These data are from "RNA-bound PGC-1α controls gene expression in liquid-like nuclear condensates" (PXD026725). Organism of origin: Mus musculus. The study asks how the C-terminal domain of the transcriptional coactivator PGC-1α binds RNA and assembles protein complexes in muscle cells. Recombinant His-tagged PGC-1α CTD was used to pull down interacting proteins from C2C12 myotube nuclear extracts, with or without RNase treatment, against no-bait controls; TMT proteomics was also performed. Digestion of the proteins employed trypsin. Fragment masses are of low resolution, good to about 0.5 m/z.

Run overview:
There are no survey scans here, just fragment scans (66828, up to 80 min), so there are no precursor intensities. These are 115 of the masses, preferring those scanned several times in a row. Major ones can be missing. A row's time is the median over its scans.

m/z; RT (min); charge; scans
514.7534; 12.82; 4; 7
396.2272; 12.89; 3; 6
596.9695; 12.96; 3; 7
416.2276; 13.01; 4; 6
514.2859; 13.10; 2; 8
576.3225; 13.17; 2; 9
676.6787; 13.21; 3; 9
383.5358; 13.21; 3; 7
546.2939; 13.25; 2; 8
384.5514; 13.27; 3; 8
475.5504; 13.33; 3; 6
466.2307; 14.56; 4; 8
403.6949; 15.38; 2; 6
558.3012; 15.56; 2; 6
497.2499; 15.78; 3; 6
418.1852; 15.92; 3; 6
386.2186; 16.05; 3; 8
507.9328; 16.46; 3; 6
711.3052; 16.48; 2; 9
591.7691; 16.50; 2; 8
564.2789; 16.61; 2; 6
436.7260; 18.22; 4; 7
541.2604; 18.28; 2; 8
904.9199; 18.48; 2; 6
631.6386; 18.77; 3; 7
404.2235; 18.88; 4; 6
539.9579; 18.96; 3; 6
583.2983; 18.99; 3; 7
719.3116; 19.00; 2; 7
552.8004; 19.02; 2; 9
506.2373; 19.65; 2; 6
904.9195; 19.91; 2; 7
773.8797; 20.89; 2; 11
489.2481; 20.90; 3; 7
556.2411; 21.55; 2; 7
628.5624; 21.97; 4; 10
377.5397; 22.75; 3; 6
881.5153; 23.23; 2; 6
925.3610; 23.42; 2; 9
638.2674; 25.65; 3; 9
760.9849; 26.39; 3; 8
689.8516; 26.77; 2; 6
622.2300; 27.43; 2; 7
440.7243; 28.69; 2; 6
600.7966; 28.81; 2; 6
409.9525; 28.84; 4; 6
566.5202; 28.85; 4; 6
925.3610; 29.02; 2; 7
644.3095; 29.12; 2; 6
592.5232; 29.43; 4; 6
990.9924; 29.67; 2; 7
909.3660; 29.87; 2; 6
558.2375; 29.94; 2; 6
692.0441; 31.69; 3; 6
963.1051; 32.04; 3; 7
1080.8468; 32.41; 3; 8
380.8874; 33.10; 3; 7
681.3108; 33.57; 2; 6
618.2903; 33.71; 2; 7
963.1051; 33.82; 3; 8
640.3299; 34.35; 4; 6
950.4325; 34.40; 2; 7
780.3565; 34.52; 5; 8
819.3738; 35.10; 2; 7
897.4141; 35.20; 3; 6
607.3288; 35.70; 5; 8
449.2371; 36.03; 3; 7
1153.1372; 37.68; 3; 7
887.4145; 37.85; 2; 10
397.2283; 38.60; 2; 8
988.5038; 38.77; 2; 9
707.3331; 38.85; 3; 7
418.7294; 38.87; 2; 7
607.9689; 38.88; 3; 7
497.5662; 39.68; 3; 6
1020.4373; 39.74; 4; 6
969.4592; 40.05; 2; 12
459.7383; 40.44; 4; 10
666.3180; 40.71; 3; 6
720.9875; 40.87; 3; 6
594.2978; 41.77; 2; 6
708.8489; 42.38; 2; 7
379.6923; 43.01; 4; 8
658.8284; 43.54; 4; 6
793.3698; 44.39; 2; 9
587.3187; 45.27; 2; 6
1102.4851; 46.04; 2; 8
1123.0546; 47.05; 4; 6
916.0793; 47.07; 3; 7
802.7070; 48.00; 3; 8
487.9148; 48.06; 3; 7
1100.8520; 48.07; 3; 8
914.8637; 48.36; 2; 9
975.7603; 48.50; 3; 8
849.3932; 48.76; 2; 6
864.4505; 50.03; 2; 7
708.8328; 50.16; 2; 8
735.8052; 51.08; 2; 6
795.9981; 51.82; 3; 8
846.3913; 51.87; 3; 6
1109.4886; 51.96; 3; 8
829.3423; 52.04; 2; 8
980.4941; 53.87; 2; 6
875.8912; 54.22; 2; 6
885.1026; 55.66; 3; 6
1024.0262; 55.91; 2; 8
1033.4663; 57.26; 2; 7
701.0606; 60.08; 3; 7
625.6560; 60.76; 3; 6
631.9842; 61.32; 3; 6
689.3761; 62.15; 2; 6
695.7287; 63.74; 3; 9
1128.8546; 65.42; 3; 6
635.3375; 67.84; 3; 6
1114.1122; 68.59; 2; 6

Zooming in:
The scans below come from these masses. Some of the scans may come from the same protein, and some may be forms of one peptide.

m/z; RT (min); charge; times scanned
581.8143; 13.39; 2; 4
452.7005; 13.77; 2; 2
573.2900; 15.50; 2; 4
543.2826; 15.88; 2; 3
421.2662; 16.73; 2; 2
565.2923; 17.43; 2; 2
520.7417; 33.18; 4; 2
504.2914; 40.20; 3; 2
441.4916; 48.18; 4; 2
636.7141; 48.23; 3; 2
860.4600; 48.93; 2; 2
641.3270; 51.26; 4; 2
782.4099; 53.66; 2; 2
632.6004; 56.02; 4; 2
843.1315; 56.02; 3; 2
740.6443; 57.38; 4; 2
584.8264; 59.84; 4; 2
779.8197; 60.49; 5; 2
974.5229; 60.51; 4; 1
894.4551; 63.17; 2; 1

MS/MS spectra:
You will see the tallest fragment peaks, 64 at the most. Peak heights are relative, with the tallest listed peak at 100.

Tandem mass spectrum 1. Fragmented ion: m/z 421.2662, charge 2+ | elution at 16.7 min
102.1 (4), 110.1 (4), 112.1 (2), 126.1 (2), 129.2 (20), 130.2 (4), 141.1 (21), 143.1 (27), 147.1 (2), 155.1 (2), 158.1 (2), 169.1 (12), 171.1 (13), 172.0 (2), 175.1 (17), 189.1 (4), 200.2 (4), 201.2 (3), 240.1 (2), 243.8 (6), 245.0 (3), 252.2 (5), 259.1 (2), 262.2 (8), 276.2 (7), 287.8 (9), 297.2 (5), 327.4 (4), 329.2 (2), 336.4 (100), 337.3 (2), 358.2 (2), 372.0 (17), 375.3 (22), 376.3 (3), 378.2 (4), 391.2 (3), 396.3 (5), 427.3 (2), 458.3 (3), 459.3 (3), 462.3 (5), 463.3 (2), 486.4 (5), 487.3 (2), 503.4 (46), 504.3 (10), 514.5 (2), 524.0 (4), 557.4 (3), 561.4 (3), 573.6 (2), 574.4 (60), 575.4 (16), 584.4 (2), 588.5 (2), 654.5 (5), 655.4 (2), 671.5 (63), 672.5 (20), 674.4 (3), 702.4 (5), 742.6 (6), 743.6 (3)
Fragment annotation: 175.1 -> y1 +R, 276.2 -> y2 +T, 375.3 -> y3 +V, 503.4 -> y4 +K, 574.4 -> y5 +A, 287.8 -> y5²⁺, 671.5 -> y6 +P, 336.4 -> y6²⁺, 742.6 -> y7 +A, 372.0 -> y7²⁺, 171.1 -> b2 +VA, 358.2 -> y3-NH3, 486.4 -> y4-NH3, 557.4 -> y5-NH3, 654.5 -> y6-NH3, 143.1 -> a2, 240.1 -> a3, 376.3 -> y3 13C, 487.3 -> y4-NH3 13C, 504.3 -> y4 13C, 575.4 -> y5 13C, 655.4 -> y6-NH3 13C, 672.5 -> y6 13C, 743.6 -> y7 13C
Likeliest peptide: VAPAKVTR, 99%

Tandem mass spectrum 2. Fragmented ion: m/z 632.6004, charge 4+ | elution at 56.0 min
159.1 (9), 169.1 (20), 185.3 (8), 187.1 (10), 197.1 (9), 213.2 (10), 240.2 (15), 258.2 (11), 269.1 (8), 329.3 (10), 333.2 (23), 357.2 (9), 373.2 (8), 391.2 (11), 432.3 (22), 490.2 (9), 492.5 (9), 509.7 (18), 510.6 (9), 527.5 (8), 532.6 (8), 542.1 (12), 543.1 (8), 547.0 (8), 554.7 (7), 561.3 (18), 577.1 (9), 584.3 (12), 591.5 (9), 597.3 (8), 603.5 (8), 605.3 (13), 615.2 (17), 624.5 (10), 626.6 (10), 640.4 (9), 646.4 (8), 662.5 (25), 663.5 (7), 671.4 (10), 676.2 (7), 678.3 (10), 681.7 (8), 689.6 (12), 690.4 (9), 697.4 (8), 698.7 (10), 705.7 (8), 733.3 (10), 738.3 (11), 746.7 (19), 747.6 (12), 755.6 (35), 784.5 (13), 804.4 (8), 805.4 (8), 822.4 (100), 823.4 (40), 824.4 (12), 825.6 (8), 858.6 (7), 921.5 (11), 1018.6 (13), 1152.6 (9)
Fragment annotation: 333.2 -> y3 +GEK, 432.3 -> y4 +V, 561.3 -> y5 +E, 662.5 -> y6 +T, 822.4 -> y7 +C(+57.02), 921.5 -> y8 +V, 1018.6 -> y9 +P, 187.1 -> b2 +VS, 258.2 -> b3 +A, 357.2 -> b4 +V, 671.4 -> b7 +KAD, 784.5 -> b8 +L, 542.1 -> b11²⁺ +GKI, 591.5 -> b12²⁺ +V, 698.7 -> b14²⁺ +LT, 755.6 -> b15²⁺ +N, 169.1 -> b2-H2O, 240.2 -> b3-H2O, 689.6 -> b14-H2O²⁺, 159.1 -> a2, 329.3 -> a4, 663.5 -> y6 13C, 823.4 -> y7 13C
Likeliest peptide: VSAVKADLGKIVLTNPVC(+57.02)TEVGEK, 99%

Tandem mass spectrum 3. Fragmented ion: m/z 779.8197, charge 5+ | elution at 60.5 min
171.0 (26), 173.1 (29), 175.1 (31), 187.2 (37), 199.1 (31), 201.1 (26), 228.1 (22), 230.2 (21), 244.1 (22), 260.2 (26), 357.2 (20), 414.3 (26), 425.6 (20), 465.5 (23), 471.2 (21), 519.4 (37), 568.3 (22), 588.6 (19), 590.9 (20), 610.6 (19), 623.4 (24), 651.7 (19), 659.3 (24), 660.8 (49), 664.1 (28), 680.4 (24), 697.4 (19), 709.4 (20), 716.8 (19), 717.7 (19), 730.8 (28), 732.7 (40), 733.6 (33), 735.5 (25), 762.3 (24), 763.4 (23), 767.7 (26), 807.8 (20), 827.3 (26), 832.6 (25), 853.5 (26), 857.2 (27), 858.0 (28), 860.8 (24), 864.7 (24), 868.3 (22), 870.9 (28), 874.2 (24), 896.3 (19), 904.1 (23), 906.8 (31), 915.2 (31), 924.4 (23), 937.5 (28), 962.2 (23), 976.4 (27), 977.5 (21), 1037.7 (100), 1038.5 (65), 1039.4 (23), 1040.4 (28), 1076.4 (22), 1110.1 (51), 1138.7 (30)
Fragment annotation: 175.1 -> y1 +R, 827.3 -> y7, 1037.7 -> y9 +PL, 519.4 -> y9²⁺, 1138.7 -> y10 +T, 660.8 -> y18³⁺, 860.8 -> y23³⁺, 171.0 -> b2 +(+42.01)-AG, 228.1 -> b3 +G, 414.3 -> b5 +EG, 471.2 -> b6 +G, 244.1 -> y2-H2O, 357.2 -> b4 or y3-H2O, 1038.5 -> y9 13C
Likeliest peptide: (+42.01)-AGGEGGVTLGQPHLSRQDLATLDVTKLTPLSHEVISR, 90%

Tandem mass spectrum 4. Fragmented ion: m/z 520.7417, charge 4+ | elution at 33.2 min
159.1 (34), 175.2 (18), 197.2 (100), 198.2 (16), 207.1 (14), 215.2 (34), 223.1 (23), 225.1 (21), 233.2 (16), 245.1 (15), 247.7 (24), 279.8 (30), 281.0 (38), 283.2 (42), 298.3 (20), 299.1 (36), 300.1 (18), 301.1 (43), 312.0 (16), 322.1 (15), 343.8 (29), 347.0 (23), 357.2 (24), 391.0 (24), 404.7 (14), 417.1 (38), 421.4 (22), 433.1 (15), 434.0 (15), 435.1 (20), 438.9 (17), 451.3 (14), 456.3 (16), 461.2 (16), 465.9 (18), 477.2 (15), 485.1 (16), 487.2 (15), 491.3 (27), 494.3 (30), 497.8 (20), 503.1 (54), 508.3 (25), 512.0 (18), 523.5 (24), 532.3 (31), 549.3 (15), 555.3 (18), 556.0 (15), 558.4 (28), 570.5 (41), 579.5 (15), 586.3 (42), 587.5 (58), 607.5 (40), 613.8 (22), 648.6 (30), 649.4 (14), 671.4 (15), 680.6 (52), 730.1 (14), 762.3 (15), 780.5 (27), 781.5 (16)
Fragment annotation: 175.2 -> y1 +R, 322.1 -> y2 +M(+15.99), 421.4 -> y3 +V, 523.5 -> y8²⁺, 587.5 -> y9²⁺ +K, 680.6 -> y10²⁺ +W, 532.3 -> y12³⁺ +AY, 570.5 -> y13³⁺ +D, 487.2 -> b4, 225.1 -> b2-H2O, 215.2 -> a2, 558.4 -> y4 or b5, 762.3 -> y11²⁺ or b12²⁺, 159.1 -> Imm-W
Likeliest peptide: ELEDAYWKDEDKHVM(+15.99)R, 99%

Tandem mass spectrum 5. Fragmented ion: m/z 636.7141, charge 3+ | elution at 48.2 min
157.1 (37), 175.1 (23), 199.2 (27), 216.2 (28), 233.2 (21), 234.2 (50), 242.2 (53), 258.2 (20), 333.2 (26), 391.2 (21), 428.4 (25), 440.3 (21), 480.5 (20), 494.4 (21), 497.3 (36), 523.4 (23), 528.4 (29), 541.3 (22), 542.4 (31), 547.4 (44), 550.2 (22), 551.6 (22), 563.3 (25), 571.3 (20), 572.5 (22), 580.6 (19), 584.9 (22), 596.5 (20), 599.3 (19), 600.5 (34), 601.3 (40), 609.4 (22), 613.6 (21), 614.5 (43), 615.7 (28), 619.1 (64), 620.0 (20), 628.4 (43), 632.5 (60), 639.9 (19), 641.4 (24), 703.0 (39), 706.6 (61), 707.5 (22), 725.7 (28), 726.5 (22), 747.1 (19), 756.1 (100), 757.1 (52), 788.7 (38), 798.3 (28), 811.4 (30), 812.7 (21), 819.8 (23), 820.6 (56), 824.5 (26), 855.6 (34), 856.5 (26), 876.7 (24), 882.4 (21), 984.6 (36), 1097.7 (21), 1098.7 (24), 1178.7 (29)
Fragment annotation: 234.2 -> y2 +SK, 333.2 -> y3 +V, 600.5 -> y6 +PGI, 855.6 -> y8 +VR, 984.6 -> y9 +E, 1097.7 -> y10 +I, 706.6 -> y13²⁺ +GQE, 756.1 -> y14²⁺ +V, 819.8 -> y15²⁺ +K, 547.4 -> y15³⁺, 876.7 -> y16²⁺ +L, 584.9 -> y16³⁺, 157.1 -> b2 +GV, 497.3 -> b5 +LKV, 811.4 -> b8 +GQE, 788.7 -> b15²⁺, 216.2 -> y2-H2O, 747.1 -> y14-H2O²⁺, 242.2 -> a3, 428.4 -> y8²⁺ or y4-H2O
Likeliest peptide: GVLKVGQEIEVRPGIVSK, 99%

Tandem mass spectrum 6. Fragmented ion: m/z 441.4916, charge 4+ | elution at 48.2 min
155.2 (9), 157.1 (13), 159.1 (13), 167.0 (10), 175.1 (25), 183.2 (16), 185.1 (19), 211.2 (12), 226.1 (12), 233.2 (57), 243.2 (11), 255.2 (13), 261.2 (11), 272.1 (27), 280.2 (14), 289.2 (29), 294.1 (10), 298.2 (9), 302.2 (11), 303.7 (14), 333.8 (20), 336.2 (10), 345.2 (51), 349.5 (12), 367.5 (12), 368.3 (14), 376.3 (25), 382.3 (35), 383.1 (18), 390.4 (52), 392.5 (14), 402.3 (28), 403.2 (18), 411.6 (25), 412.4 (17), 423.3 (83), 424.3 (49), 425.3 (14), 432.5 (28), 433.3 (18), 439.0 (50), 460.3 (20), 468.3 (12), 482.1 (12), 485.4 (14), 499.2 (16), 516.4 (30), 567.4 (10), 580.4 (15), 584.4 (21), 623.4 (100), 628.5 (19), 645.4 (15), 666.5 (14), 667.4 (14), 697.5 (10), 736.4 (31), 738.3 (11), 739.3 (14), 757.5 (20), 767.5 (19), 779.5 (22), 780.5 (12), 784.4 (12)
Fragment annotation: 289.2 -> y2 +NR, 402.3 -> y3 +L, 516.4 -> y4 +N, 645.4 -> y5 +E, 666.5 -> b6, 333.8 -> b6²⁺, 779.5 -> b7 +L, 390.4 -> b7²⁺, 439.0 -> b8²⁺ +P, 157.1 -> y1-H2O, 183.2 -> b2-NH3, 780.5 -> b7 13C
Likeliest peptide: AKSHLELPLEENLNR, 99%

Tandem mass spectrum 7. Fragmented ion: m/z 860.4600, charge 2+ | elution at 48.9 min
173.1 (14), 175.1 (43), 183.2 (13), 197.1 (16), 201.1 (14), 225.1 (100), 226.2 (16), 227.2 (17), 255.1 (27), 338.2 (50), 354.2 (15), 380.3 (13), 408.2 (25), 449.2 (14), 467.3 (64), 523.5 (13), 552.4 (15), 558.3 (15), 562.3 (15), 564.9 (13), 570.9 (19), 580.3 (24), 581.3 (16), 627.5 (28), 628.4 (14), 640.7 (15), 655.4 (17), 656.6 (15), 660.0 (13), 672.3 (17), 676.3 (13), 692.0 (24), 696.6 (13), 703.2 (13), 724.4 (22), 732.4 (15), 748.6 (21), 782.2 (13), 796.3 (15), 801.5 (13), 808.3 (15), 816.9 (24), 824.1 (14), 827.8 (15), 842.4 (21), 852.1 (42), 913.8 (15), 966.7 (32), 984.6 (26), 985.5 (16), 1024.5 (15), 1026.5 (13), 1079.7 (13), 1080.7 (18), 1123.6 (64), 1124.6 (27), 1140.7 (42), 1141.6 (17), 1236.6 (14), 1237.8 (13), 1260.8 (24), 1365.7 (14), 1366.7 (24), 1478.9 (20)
Fragment annotation: 175.1 -> y1 +R, 558.3 -> y4 +LNR, 672.3 -> y5 +N, 801.5 -> y6 +E, 1140.7 -> y9 +PLE, 570.9 -> y9²⁺, 627.5 -> y10²⁺ +L, 692.0 -> y11²⁺ +E, 748.6 -> y12²⁺ +L, 816.9 -> y13²⁺ +H, 225.1 -> b2 +SH, 338.2 -> b3 +L, 467.3 -> b4 +E, 580.3 -> b5 +L, 655.4 -> y5-NH3, 1026.5 -> y8-NH3, 1123.6 -> y9-NH3, 1236.6 -> y10-NH3, 1365.7 -> y11-NH3, 449.2 -> b4-H2O, 562.3 -> b5-H2O, 197.1 -> a2, 552.4 -> a5, 1124.6 -> y9-NH3 13C, 1141.6 -> y9 13C, 1237.8 -> y10-NH3 13C
Likeliest peptide: SHLELPLEENLNRR, 99%

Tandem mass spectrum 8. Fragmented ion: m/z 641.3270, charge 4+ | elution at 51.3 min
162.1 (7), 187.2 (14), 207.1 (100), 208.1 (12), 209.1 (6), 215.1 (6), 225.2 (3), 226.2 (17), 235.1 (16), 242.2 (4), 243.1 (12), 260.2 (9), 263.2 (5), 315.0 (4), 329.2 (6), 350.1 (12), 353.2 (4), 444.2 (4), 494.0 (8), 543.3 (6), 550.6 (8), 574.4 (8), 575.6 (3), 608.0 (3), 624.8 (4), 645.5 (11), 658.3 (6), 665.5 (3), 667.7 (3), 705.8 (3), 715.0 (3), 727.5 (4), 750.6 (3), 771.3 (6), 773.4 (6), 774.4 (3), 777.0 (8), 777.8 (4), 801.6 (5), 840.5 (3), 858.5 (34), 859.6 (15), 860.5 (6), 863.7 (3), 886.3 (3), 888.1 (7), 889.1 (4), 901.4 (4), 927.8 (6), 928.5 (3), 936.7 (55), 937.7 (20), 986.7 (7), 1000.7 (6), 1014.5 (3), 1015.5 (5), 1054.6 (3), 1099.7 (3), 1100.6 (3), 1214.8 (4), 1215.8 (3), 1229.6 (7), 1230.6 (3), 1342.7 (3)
Fragment annotation: 260.2 -> y2 +LK, 187.2 -> y3²⁺ +I, 574.4 -> y6 +GGS, 645.5 -> y7 +A, 801.6 -> y9 +GV, 858.5 -> y10 +G, 494.0 -> y11²⁺ +K, 1099.7 -> y12 +L, 550.6 -> y12²⁺, 1214.8 -> y13 +D, 608.0 -> y13²⁺, 665.5 -> y14²⁺ +D, 715.0 -> y15²⁺ +V, 888.1 -> y18²⁺ +GC(+57.02)E, 936.7 -> y19²⁺ +P, 1000.7 -> y20²⁺ +K, 777.0 -> y23³⁺ +DVN, 235.1 -> b2 +SF, 350.1 -> b3 +D, 242.2 -> y2-H2O, 243.1 -> y2-NH3, 727.5 -> y8-NH3, 840.5 -> y10-H2O, 207.1 -> a2, 575.6 -> y6 13C, 1215.8 -> y13 13C
Likeliest peptide: SFDVNKPGC(+57.02)EVDDLKGGVAGGSILK, 99%

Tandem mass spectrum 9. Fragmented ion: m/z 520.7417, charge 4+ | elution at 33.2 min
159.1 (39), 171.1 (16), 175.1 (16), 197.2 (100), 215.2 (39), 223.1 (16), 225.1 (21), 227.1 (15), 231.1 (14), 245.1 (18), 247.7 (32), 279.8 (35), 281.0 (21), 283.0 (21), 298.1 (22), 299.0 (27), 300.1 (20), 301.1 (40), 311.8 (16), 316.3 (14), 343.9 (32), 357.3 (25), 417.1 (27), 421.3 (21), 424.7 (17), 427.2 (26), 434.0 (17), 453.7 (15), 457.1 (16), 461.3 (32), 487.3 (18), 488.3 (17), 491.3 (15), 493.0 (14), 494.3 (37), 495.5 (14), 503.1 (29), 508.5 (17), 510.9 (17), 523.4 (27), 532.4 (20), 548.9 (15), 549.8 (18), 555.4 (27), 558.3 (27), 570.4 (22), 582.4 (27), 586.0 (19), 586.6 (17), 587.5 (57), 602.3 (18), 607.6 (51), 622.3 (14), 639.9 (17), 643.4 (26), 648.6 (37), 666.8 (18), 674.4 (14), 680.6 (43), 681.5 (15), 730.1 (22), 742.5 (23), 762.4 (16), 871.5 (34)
The same precursor as scan 4 and at about the same time. The peaks in common include scan 4's b4, y1, y3, y8²⁺, y9²⁺ and y10²⁺.
Fragment annotation: 175.1 -> y1 +R, 421.3 -> y3 +VM(+15.99), 523.4 -> y8²⁺, 587.5 -> y9²⁺ +K, 680.6 -> y10²⁺ +W, 487.3 -> b4, 225.1 -> b2-H2O, 215.2 -> a2, 279.8 -> y4²⁺ or b5²⁺, 508.5 -> y11³⁺ or b12³⁺, 558.3 -> y4 or b5, 159.1 -> Imm-W
Likeliest peptide: ELEDAYWKDEDKHVM(+15.99)R, 99%

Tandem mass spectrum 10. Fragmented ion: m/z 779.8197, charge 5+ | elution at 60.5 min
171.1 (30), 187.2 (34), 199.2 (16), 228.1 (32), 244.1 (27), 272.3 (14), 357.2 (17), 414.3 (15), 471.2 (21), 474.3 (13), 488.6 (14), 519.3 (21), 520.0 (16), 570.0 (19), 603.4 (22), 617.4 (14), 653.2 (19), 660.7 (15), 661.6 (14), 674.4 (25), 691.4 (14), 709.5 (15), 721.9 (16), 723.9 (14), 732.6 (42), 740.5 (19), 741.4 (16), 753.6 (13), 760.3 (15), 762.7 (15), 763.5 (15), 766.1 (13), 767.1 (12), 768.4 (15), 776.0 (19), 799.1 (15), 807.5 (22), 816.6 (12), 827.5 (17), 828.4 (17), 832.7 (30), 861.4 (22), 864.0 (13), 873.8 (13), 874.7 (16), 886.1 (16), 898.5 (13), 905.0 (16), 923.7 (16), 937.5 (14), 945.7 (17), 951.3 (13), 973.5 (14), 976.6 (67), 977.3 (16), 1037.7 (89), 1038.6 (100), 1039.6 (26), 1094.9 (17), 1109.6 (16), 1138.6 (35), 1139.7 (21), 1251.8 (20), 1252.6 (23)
Same precursor as scan 3 and at about the same time. Shared peaks include scan 3's b2, b3, b6, y7, y9, y9²⁺ and y10.
Fragment annotation: 474.3 -> y4, 603.4 -> y5 +E, 740.5 -> y6 +H, 827.5 -> y7 +S, 1037.7 -> y9 +PL, 519.3 -> y9²⁺, 1138.6 -> y10 +T, 570.0 -> y10²⁺, 1251.8 -> y11 +L, 898.5 -> y24³⁺, 976.6 -> y26³⁺ +PH, 1109.6 -> y30³⁺, 171.1 -> b2 +(+42.01)-AG, 228.1 -> b3 +G, 357.2 -> b4 +E, 471.2 -> b6 +GG, 414.3 -> b5 or y7²⁺, 1139.7 -> y10 13C
Likeliest peptide: (+42.01)-AGGEGGVTLGQPHLSRQDLATLDVTKLTPLSHEVISR, 90%

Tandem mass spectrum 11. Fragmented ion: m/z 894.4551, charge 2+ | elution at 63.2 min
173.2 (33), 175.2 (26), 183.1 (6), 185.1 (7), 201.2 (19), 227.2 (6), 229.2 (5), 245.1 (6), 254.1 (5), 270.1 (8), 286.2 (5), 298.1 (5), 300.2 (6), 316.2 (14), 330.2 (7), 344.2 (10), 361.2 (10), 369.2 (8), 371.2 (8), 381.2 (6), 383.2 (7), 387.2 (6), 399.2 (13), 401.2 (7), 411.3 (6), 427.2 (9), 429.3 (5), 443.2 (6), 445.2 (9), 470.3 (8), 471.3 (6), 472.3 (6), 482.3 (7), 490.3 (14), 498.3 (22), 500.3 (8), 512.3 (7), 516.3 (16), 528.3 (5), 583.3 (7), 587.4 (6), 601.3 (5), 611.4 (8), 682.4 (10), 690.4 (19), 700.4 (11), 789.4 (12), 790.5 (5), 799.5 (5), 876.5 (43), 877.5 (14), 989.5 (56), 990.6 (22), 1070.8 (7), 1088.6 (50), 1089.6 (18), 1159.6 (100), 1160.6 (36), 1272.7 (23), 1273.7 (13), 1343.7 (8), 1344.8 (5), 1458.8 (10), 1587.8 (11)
Fragment annotation: 175.2 -> y1 +R, 361.2 -> y3 +AD, 490.3 -> y4 +E, 690.4 -> y6 +AE, 789.4 -> y7 +V, 876.5 -> y8 +S, 989.5 -> y9 +L, 1088.6 -> y10 +V, 1159.6 -> y11 +A, 1272.7 -> y12 +I, 1343.7 -> y13 +A, 1458.8 -> y14 +D, 1587.8 -> y15 +E, 201.2 -> b2 +TV, 330.2 -> b3 +E, 445.2 -> b4 +D, 516.3 -> b5 +A, 700.4 -> b7 +IA, 799.5 -> b8 +V, 344.2 -> y3-NH3, 183.1 -> b2-H2O, 427.2 -> b4-H2O, 498.3 -> b5-H2O, 611.4 -> b6-H2O, 682.4 -> b7-H2O, 173.2 -> a2, 790.5 -> y7 13C, 877.5 -> y8 13C, 990.6 -> y9 13C, 1089.6 -> y10 13C, 1160.6 -> y11 13C, 1273.7 -> y12 13C, 1344.8 -> y13 13C
Likeliest peptide: TVEDAIAVLSVAEEADR, 99%

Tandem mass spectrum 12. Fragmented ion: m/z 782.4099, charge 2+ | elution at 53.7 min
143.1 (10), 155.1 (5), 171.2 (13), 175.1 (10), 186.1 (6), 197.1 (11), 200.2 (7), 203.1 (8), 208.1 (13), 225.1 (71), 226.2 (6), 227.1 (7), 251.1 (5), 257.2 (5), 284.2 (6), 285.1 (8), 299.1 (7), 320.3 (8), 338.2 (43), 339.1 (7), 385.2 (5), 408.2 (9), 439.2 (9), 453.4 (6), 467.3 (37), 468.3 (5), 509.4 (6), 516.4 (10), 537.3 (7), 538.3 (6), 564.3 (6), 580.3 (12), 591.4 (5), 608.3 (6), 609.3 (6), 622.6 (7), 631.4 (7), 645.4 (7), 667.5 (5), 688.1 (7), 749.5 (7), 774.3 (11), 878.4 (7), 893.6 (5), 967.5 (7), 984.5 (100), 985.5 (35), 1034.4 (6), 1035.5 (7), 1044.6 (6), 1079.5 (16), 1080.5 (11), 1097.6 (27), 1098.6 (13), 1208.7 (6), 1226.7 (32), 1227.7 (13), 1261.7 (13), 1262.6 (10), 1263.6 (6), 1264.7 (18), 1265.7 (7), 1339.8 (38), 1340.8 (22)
Compared with scan 7, this peptide measures about 156.10 Da lighter. Recurring here: scan 7's b2, b3, b4, b5 and y1. Moved by the same mass: that scan's y5 to 516.4 (y4 here), y6 to 645.4 (y5 here), y9 to 984.5 (y8 here).
Fragment annotation: 175.1 -> y1 +R, 516.4 -> y4 +NLN, 645.4 -> y5 +E, 774.3 -> y6 +E, 984.5 -> y8 +PL, 1097.6 -> y9 +L, 1226.7 -> y10 +E, 1339.8 -> y11 +L, 225.1 -> b2 +SH, 338.2 -> b3 +L, 467.3 -> b4 +E, 580.3 -> b5 +L, 385.2 -> y3-NH3, 967.5 -> y8-NH3, 1079.5 -> y9-H2O, 1208.7 -> y10-H2O, 208.1 -> b2-NH3, 320.3 -> b3-H2O, 197.1 -> a2, 439.2 -> a4, 468.3 -> b4 13C, 985.5 -> y8 13C, 1080.5 -> y9-H2O 13C, 1098.6 -> y9 13C, 1227.7 -> y10 13C, 1340.8 -> y11 13C
Likeliest peptide: SHLELPLEENLNR, 99%

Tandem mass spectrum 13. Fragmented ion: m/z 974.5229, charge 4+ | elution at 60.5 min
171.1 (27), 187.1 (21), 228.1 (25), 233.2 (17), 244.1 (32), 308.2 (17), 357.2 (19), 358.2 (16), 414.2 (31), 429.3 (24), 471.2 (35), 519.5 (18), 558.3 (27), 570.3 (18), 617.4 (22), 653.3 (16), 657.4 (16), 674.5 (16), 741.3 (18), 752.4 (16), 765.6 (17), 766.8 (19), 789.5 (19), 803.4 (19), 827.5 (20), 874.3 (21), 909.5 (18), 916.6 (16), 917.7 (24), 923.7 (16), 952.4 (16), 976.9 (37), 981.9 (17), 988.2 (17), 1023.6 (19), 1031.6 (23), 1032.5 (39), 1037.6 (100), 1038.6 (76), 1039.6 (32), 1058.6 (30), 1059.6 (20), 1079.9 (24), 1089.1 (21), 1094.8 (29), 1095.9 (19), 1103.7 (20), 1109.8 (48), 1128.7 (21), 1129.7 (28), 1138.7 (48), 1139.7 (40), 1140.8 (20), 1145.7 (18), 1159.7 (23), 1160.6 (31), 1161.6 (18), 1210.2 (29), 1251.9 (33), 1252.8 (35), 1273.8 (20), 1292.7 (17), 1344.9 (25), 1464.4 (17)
The same neutral mass as scan 3, at another charge and at about the same time. The peaks in common include scan 3's b2, b3, b5, b6, y7, y9, y9²⁺ and y10.
Fragment annotation: 827.5 -> y7, 1037.6 -> y9 +PL, 519.5 -> y9²⁺, 1138.7 -> y10 +T, 1251.9 -> y11 +L, 741.3 -> y13²⁺ +TK, 171.1 -> b2 +(+42.01)-AG, 228.1 -> b3 +G, 357.2 -> b4 +E, 414.2 -> b5 +G, 471.2 -> b6 +G, 570.3 -> b7 +V, 1023.6 -> b30³⁺, 244.1 -> y2-H2O, 1159.7 -> y21-H2O²⁺, 653.3 -> b8-H2O, 952.4 -> b11-NH3, 1038.6 -> y9 13C, 1139.7 -> y10 13C
Likeliest peptide: (+42.01)-AGGEGGVTLGQPHLSRQDLATLDVTKLTPLSHEVISR, 90%

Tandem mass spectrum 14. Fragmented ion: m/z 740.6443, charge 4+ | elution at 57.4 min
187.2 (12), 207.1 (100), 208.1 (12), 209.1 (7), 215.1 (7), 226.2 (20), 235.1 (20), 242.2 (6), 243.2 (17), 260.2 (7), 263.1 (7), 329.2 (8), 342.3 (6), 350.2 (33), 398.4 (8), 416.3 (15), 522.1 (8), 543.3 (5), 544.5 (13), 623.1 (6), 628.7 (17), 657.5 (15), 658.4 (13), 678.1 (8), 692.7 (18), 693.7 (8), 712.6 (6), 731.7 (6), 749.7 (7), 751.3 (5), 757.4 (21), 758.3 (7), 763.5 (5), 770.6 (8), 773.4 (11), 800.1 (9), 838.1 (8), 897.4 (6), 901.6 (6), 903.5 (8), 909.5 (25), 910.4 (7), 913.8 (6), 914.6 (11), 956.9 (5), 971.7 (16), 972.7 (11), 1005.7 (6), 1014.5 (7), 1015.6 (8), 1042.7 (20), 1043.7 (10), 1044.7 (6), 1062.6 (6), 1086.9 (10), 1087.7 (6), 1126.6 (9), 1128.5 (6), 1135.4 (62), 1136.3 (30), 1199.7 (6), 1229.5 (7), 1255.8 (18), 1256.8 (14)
Compared with scan 8, the neutral mass is about 397.27 Da heavier. Shared peaks include that scan's b2, b3 and y2. Shifted by that mass, divided by the ion's charge: that scan's y6 to 971.7 (y10 here), y7 to 1042.7 (y11 here), y10 to 1255.8 (y14 here), y11²⁺ to 692.7 (y15²⁺ here), y15²⁺ to 913.8 (y19²⁺ here).
Fragment annotation: 260.2 -> y2 +LK, 416.3 -> y4 +GV, 544.5 -> y5 +K, 657.5 -> y6 +L, 329.2 -> y6²⁺, 770.6 -> y7 +I, 914.6 -> y9 +GS, 971.7 -> y10 +G, 1042.7 -> y11 +A, 522.1 -> y11²⁺, 1255.8 -> y14 +GGV, 628.7 -> y14²⁺, 692.7 -> y15²⁺ +K, 913.8 -> y19²⁺, 1086.9 -> y22²⁺ +GC(+57.02)E, 1135.4 -> y23²⁺ +P, 757.4 -> y23³⁺, 909.5 -> y27³⁺, 235.1 -> b2 +SF, 350.2 -> b3 +D, 242.2 -> y2-H2O, 243.2 -> y2-NH3, 342.3 -> y3-NH3, 398.4 -> y4-H2O, 1014.5 -> b20-H2O²⁺, 207.1 -> a2, 800.1 -> y24³⁺ or b24-H2O³⁺, 972.7 -> y10 13C, 1043.7 -> y11 13C, 1256.8 -> y14 13C
Likeliest peptide: SFDVNKPGC(+57.02)EVDDLKGGVAGGSILKGVLK, 99%

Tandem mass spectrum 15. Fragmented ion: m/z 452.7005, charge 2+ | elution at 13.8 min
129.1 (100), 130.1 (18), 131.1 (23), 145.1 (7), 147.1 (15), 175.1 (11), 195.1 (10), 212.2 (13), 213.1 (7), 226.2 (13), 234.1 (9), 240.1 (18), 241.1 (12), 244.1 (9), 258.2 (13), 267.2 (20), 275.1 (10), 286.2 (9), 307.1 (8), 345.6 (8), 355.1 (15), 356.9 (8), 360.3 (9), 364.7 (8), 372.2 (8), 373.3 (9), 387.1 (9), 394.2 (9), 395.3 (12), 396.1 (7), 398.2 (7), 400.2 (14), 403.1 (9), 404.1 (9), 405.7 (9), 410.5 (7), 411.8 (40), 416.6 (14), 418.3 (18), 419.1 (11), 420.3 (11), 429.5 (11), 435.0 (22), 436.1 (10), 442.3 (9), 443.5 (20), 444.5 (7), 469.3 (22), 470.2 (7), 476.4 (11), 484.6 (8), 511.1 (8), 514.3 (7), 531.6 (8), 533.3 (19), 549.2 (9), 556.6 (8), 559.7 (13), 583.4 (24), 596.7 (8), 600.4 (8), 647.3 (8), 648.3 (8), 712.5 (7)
Fragment annotation: 175.1 -> y1 +R, 533.3 -> y4 +PNM(+15.99), 647.3 -> y5 +N, 258.2 -> b2 +QE, 372.2 -> b3 +N, 469.3 -> b4 +P, 583.4 -> b5 +N, 418.3 -> y3-H2O, 240.1 -> b2-H2O, 355.1 -> b3-NH3, 712.5 -> b6-H2O, 470.2 -> b4 13C
Likeliest peptide: QENPNM(+15.99)R, 98%

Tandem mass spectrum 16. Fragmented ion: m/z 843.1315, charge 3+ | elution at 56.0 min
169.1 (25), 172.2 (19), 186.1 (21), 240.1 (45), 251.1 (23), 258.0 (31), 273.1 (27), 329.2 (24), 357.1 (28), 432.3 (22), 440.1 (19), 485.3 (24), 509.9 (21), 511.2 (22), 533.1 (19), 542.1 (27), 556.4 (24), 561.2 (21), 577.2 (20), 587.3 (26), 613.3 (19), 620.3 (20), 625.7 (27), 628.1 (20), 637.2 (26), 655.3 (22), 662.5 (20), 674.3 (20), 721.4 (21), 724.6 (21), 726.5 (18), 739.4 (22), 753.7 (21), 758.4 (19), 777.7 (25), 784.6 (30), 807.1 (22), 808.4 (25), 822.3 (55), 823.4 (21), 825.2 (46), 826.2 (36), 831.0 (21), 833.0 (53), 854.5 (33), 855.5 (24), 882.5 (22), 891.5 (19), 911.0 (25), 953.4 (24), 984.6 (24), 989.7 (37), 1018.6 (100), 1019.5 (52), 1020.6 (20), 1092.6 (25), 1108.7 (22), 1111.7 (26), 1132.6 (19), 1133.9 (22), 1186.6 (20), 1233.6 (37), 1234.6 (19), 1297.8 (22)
The same neutral mass as scan 2, in a different charge state and at about the same time. Recurring here: scan 2's b4, b8, b11²⁺, y4, y5, y6, y7 and y9.
Fragment annotation: 432.3 -> y4, 561.2 -> y5 +E, 662.5 -> y6 +T, 822.3 -> y7 +C(+57.02), 1018.6 -> y9 +PV, 509.9 -> y9²⁺, 1132.6 -> y10 +N, 1233.6 -> y11 +T, 674.3 -> y12²⁺ +L, 724.6 -> y20³⁺, 258.0 -> b3 +VSA, 357.1 -> b4 +V, 556.4 -> b6 +KA, 784.6 -> b8 +DL, 542.1 -> b11²⁺ +GKI, 169.1 -> b2-H2O, 240.1 -> b3-H2O, 329.2 -> a4, 485.3 -> b5 or b10²⁺, 1019.5 -> y9 13C, 1234.6 -> y11 13C
Likeliest peptide: VSAVKADLGKIVLTNPVC(+57.02)TEVGEK, 99%

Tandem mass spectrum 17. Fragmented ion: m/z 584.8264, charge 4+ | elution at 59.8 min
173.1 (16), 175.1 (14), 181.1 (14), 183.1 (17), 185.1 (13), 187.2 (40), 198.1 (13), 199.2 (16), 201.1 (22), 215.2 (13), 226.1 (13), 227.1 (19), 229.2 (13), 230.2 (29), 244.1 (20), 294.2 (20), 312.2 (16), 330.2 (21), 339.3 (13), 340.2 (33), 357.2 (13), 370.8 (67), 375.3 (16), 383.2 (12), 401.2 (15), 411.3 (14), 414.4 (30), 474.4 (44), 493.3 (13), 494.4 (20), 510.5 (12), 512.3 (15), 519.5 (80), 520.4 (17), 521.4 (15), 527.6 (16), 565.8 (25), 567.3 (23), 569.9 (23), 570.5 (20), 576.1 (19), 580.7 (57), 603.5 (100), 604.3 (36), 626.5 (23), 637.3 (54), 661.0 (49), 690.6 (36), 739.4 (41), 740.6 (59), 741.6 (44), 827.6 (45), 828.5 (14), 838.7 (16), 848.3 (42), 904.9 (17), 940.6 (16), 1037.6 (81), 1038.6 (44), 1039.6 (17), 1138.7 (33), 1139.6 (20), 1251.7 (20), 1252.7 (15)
Compared with scan 3, this peptide measures about 1558.79 Da lighter. The peaks in common include that scan's y1, y7, y9, y9²⁺, y10 and y18³⁺.
Fragment annotation: 175.1 -> y1 +R, 375.3 -> y3 +IS, 474.4 -> y4 +V, 603.5 -> y5 +E, 740.6 -> y6 +H, 370.8 -> y6²⁺, 827.6 -> y7 +S, 414.4 -> y7²⁺, 940.6 -> y8 +L, 1037.6 -> y9 +P, 519.5 -> y9²⁺, 1138.7 -> y10 +T, 569.9 -> y10²⁺, 1251.7 -> y11 +L, 626.5 -> y11²⁺, 690.6 -> y12²⁺ +K, 527.6 -> y14³⁺ +VT, 848.3 -> y15²⁺ +D, 565.8 -> y15³⁺, 904.9 -> y16²⁺ +L, 637.3 -> y17³⁺ +T, 661.0 -> y18³⁺ +A, 244.1 -> b2 +QD, 357.2 -> b3 +L, 226.1 -> b2-H2O, 227.1 -> b2-NH3, 339.3 -> b3-H2O, 340.2 -> b3-NH3, 411.3 -> b4-NH3, 512.3 -> b5-NH3, 739.4 -> b7-H2O, 580.7 -> precursor-H2O⁴⁺, 604.3 -> y5 13C, 828.5 -> y7 13C, 1038.6 -> y9 13C, 1139.6 -> y10 13C, 1252.7 -> y11 13C
Likeliest peptide: QDLATLDVTKLTPLSHEVISR, 99%

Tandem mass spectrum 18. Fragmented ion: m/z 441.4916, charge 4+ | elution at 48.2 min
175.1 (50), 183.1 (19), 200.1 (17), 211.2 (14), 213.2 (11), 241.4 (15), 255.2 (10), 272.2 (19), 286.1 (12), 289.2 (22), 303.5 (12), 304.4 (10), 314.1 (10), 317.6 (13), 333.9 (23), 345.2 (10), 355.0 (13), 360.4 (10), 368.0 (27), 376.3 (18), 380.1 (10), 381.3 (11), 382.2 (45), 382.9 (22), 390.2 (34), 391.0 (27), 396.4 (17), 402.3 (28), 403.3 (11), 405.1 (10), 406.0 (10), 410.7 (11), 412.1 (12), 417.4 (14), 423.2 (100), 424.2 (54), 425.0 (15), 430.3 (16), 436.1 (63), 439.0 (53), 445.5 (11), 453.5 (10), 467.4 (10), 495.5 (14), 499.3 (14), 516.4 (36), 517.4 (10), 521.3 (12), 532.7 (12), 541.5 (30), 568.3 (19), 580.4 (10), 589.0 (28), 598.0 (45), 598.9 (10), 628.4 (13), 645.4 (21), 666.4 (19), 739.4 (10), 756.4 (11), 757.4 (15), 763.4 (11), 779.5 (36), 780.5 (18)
Same precursor as scan 6 and at about the same time. Shared peaks include scan 6's b6²⁺, b7, b7²⁺, b8²⁺, y2, y3, y4 and y5.
Fragment annotation: 175.1 -> y1 +R, 289.2 -> y2 +N, 402.3 -> y3 +L, 516.4 -> y4 +N, 645.4 -> y5 +E, 200.1 -> b2 +AK, 666.4 -> b6, 333.9 -> b6²⁺, 779.5 -> b7 +L, 390.2 -> b7²⁺, 439.0 -> b8²⁺ +P, 495.5 -> b9²⁺ +L, 272.2 -> y2-NH3, 499.3 -> y4-NH3, 756.4 -> y6-H2O, 757.4 -> y6-NH3, 183.1 -> b2-NH3, 517.4 -> y4 13C, 780.5 -> b7 13C
Likeliest peptide: AKSHLELPLEENLNR, 99%

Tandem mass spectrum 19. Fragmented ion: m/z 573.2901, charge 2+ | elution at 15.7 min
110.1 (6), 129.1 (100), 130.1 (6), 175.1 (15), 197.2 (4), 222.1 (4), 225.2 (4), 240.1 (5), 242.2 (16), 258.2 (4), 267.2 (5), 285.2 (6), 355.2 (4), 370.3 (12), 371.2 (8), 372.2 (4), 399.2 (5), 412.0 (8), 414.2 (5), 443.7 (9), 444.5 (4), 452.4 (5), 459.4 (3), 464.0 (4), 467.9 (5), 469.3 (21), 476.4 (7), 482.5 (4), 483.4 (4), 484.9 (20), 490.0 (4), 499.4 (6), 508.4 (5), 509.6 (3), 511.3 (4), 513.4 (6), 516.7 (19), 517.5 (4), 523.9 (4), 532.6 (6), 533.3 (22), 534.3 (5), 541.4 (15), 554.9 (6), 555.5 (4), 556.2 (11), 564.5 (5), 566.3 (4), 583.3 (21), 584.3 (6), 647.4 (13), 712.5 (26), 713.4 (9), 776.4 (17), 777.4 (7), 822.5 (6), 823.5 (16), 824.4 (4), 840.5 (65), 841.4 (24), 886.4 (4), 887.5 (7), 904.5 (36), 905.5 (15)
Compared with scan 15, the neutral mass is about 241.18 Da heavier. The peaks in common include that scan's y1, y4 and y5. Shifted by that mass: scan 15's b2 to 499.4 (b4 here).
Fragment annotation: 175.1 -> y1 +R, 533.3 -> y4 +PNM(+15.99), 267.2 -> y4²⁺, 647.4 -> y5 +N, 776.4 -> y6 +E, 904.5 -> y7 +Q, 516.7 -> y8²⁺ +K, 242.2 -> b2 +LK, 370.3 -> b3 +Q, 499.4 -> b4 +E, 886.4 -> y7-H2O, 887.5 -> y7-NH3, 443.7 -> y7-H2O²⁺, 225.2 -> b2-NH3, 534.3 -> y4 13C, 777.4 -> y6 13C, 905.5 -> y7 13C
Likeliest peptide: LKQENPNM(+15.99)R, 99%

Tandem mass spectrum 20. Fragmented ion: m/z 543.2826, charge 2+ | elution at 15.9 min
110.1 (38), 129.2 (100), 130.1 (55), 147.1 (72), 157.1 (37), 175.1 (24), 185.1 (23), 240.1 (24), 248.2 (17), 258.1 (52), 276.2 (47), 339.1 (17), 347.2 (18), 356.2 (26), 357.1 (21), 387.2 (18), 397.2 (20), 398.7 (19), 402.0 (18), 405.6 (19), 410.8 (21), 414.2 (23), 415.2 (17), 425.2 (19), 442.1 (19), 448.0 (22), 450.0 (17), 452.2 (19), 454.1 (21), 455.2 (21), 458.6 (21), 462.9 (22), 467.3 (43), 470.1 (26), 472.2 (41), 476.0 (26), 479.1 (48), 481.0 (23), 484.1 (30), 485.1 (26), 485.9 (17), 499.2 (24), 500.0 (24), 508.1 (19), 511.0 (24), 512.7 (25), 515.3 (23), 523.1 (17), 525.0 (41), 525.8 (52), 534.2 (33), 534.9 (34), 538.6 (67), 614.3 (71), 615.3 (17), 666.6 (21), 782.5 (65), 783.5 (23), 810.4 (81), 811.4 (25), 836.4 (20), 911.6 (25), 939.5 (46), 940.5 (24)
Fragment annotation: 147.1 -> y1 +K, 276.2 -> y2 +E, 472.2 -> y4 +PV, 479.1 -> y8²⁺, 258.1 -> b2 +EQ, 414.2 -> b3 +R, 614.3 -> b5 +AE, 810.4 -> b7 +PV, 939.5 -> b8 +E, 129.2 -> y1-H2O, 240.1 -> b2-H2O, 397.2 -> b3-NH3, 534.2 -> precursor-H2O²⁺, 615.3 -> b5 13C, 940.5 -> b8 13C
Likeliest peptide: EQRAEPVEK, 99%

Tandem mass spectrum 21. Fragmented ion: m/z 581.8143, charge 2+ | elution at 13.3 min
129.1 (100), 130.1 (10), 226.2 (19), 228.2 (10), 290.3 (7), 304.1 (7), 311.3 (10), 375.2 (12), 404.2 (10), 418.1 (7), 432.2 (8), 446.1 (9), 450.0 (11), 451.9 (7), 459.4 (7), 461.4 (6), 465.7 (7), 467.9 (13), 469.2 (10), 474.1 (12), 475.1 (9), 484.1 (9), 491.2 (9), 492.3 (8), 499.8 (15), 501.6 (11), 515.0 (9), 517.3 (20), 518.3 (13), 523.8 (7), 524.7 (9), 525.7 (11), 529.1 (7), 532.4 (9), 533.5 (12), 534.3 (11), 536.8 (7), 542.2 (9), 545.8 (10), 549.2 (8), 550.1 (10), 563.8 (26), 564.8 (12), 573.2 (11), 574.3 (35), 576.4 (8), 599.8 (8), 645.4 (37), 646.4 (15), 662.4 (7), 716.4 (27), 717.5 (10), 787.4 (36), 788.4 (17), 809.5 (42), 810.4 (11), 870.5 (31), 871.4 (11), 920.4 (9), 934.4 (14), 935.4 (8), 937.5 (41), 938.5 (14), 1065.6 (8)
Fragment annotation: 662.4 -> y6, 809.5 -> y7 +F, 937.5 -> y8 +K, 1065.6 -> y9 +K, 533.5 -> y9²⁺, 226.2 -> b2 +PK, 129.1 -> y1-H2O, 459.4 -> y4-H2O, 517.3 -> y5-NH3, 645.4 -> y6-NH3, 646.4 -> y6-NH3 13C, 810.4 -> y7 13C, 938.5 -> y8 13C
Likeliest peptide: PKKFQGENSK, 99%

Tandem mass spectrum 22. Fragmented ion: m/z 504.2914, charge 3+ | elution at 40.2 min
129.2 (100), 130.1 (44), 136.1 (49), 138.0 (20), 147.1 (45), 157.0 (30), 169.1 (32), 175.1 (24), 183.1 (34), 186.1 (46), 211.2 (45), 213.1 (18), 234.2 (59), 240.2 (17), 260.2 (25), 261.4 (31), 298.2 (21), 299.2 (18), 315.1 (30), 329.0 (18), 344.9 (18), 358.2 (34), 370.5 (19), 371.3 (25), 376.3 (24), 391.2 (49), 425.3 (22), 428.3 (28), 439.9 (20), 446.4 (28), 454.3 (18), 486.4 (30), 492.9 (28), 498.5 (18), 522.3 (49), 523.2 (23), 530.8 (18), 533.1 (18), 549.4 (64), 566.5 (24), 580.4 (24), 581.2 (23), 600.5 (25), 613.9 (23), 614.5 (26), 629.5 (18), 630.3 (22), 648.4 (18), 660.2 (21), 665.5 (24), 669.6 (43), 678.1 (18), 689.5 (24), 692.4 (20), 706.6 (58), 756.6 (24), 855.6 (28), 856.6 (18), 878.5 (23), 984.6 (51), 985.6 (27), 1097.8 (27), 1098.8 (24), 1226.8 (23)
Against scan 5, the neutral mass is about 397.27 Da lighter. Shared peaks include that scan's y2, y6, y8, y9, y10 and y13²⁺. Shifted by that mass, divided by the ion's charge: that scan's y16²⁺ to 678.1 (y12²⁺ here).
Fragment annotation: 147.1 -> y1 +K, 234.2 -> y2 +S, 446.4 -> y4 +IV, 600.5 -> y6 +PG, 756.6 -> y7 +R, 855.6 -> y8 +V, 984.6 -> y9 +E, 492.9 -> y9²⁺, 1097.8 -> y10 +I, 549.4 -> y10²⁺, 1226.8 -> y11 +E, 613.9 -> y11²⁺, 678.1 -> y12²⁺ +Q, 706.6 -> y13²⁺ +G, 157.0 -> b2 +VG, 630.3 -> b12-H2O²⁺, 129.2 -> a2 or y1-H2O, 329.0 -> y9³⁺ or b6²⁺, 428.3 -> y8²⁺ or y4-H2O, 498.5 -> precursor-H2O³⁺, 856.6 -> y8 13C, 985.6 -> y9 13C, 1098.8 -> y10 13C
Likeliest peptide: VGQEIEVRPGIVSK, 99%

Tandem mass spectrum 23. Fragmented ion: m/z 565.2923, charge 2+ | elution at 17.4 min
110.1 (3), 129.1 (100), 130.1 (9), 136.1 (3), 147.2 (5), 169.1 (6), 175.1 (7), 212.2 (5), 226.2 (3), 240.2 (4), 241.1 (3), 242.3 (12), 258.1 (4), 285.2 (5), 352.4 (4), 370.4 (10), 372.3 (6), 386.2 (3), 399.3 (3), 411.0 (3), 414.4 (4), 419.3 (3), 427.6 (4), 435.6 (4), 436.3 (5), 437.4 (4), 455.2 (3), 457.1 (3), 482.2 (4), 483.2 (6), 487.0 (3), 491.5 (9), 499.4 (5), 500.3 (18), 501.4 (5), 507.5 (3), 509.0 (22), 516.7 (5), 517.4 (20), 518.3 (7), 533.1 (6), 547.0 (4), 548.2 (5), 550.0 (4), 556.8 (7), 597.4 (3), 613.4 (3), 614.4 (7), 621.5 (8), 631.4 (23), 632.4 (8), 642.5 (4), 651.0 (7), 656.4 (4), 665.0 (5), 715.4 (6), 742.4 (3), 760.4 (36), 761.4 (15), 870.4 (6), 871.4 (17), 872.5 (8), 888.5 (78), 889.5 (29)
Against scan 19, the neutral mass is about 16.00 Da lighter. Shared peaks include scan 19's b2, b3 and b4. Moved by the same mass, divided by the ion's charge: scan 19's y4 to 517.4, y5 to 631.4, y6 to 760.4, y7 to 888.5, y8²⁺ to 509.0.
Fragment annotation: 517.4 -> y4, 631.4 -> y5 +N, 760.4 -> y6 +E, 888.5 -> y7 +Q, 509.0 -> y8²⁺ +K, 242.3 -> b2 +LK, 370.4 -> b3 +Q, 499.4 -> b4 +E, 500.3 -> y4-NH3, 614.4 -> y5-NH3, 742.4 -> y6-H2O, 870.4 -> y7-H2O, 871.4 -> y7-NH3, 352.4 -> b3-H2O, 501.4 -> y4-NH3 13C, 518.3 -> y4 13C, 632.4 -> y5 13C, 761.4 -> y6 13C, 872.5 -> y7-NH3 13C, 889.5 -> y7 13C
Likeliest peptide: LKQENPNMR, 99%

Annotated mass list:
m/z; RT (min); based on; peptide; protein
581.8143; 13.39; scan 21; PKKFQGENSK; Ccdc124
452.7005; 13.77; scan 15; QENPNM(+15.99)R; Ccdc124
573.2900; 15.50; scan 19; LKQENPNM(+15.99)R; Ccdc124
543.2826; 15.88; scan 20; EQRAEPVEK; Ccdc124
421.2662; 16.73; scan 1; VAPAKVTR; Ccdc124
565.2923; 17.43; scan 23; LKQENPNMR; Ccdc124
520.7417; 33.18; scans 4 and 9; ELEDAYWKDEDKHVM(+15.99)R; Ccdc124
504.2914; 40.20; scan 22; VGQEIEVRPGIVSK; Eif2s3x (or a close relative)
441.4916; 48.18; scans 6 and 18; AKSHLELPLEENLNR; Ccdc124
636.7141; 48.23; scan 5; GVLKVGQEIEVRPGIVSK; Eif2s3x (or a close relative)
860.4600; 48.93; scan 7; SHLELPLEENLNRR; Ccdc124
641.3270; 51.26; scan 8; SFDVNKPGC(+57.02)EVDDLKGGVAGGSILK; Eif2s3x (or a close relative)
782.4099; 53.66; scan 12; SHLELPLEENLNR; Ccdc124
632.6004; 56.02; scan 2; VSAVKADLGKIVLTNPVC(+57.02)TEVGEK; Eif2s3x (or a close relative)
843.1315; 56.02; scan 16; VSAVKADLGKIVLTNPVC(+57.02)TEVGEK; Eif2s3x (or a close relative)
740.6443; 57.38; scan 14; SFDVNKPGC(+57.02)EVDDLKGGVAGGSILKGVLK; Eif2s3x (or a close relative)
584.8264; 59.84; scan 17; QDLATLDVTKLTPLSHEVISR; Eif2s3x
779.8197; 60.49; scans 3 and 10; (+42.01)-AGGEGGVTLGQPHLSRQDLATLDVTKLTPLSHEVISR; Eif2s3x
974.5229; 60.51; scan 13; (+42.01)-AGGEGGVTLGQPHLSRQDLATLDVTKLTPLSHEVISR; Eif2s3x
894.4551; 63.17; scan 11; TVEDAIAVLSVAEEADR; Ccdc124

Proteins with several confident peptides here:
- Scans 1, 4, 6, 7, 9, 11, 12, 15, 18, 19, 20, 21 and 23: 10 peptides of Coiled-coil domain-containing protein 124 (Ccdc124, Q9D8X2). These scans cover residues 2-11, 33-48, 89-96, 106-130, 141-157 and 178-186 of its 217 residues.
- Scans 2, 3, 5, 8, 10, 13, 14, 16, 17 and 22: 7 peptides of Eukaryotic translation initiation factor 2 subunit 3, X-linked (Eif2s3x, Q9Z0N1). These scans cover residues 2-38, 261-303 and 417-440 of its 472 residues. 5 of the peptides could also come from a close relative.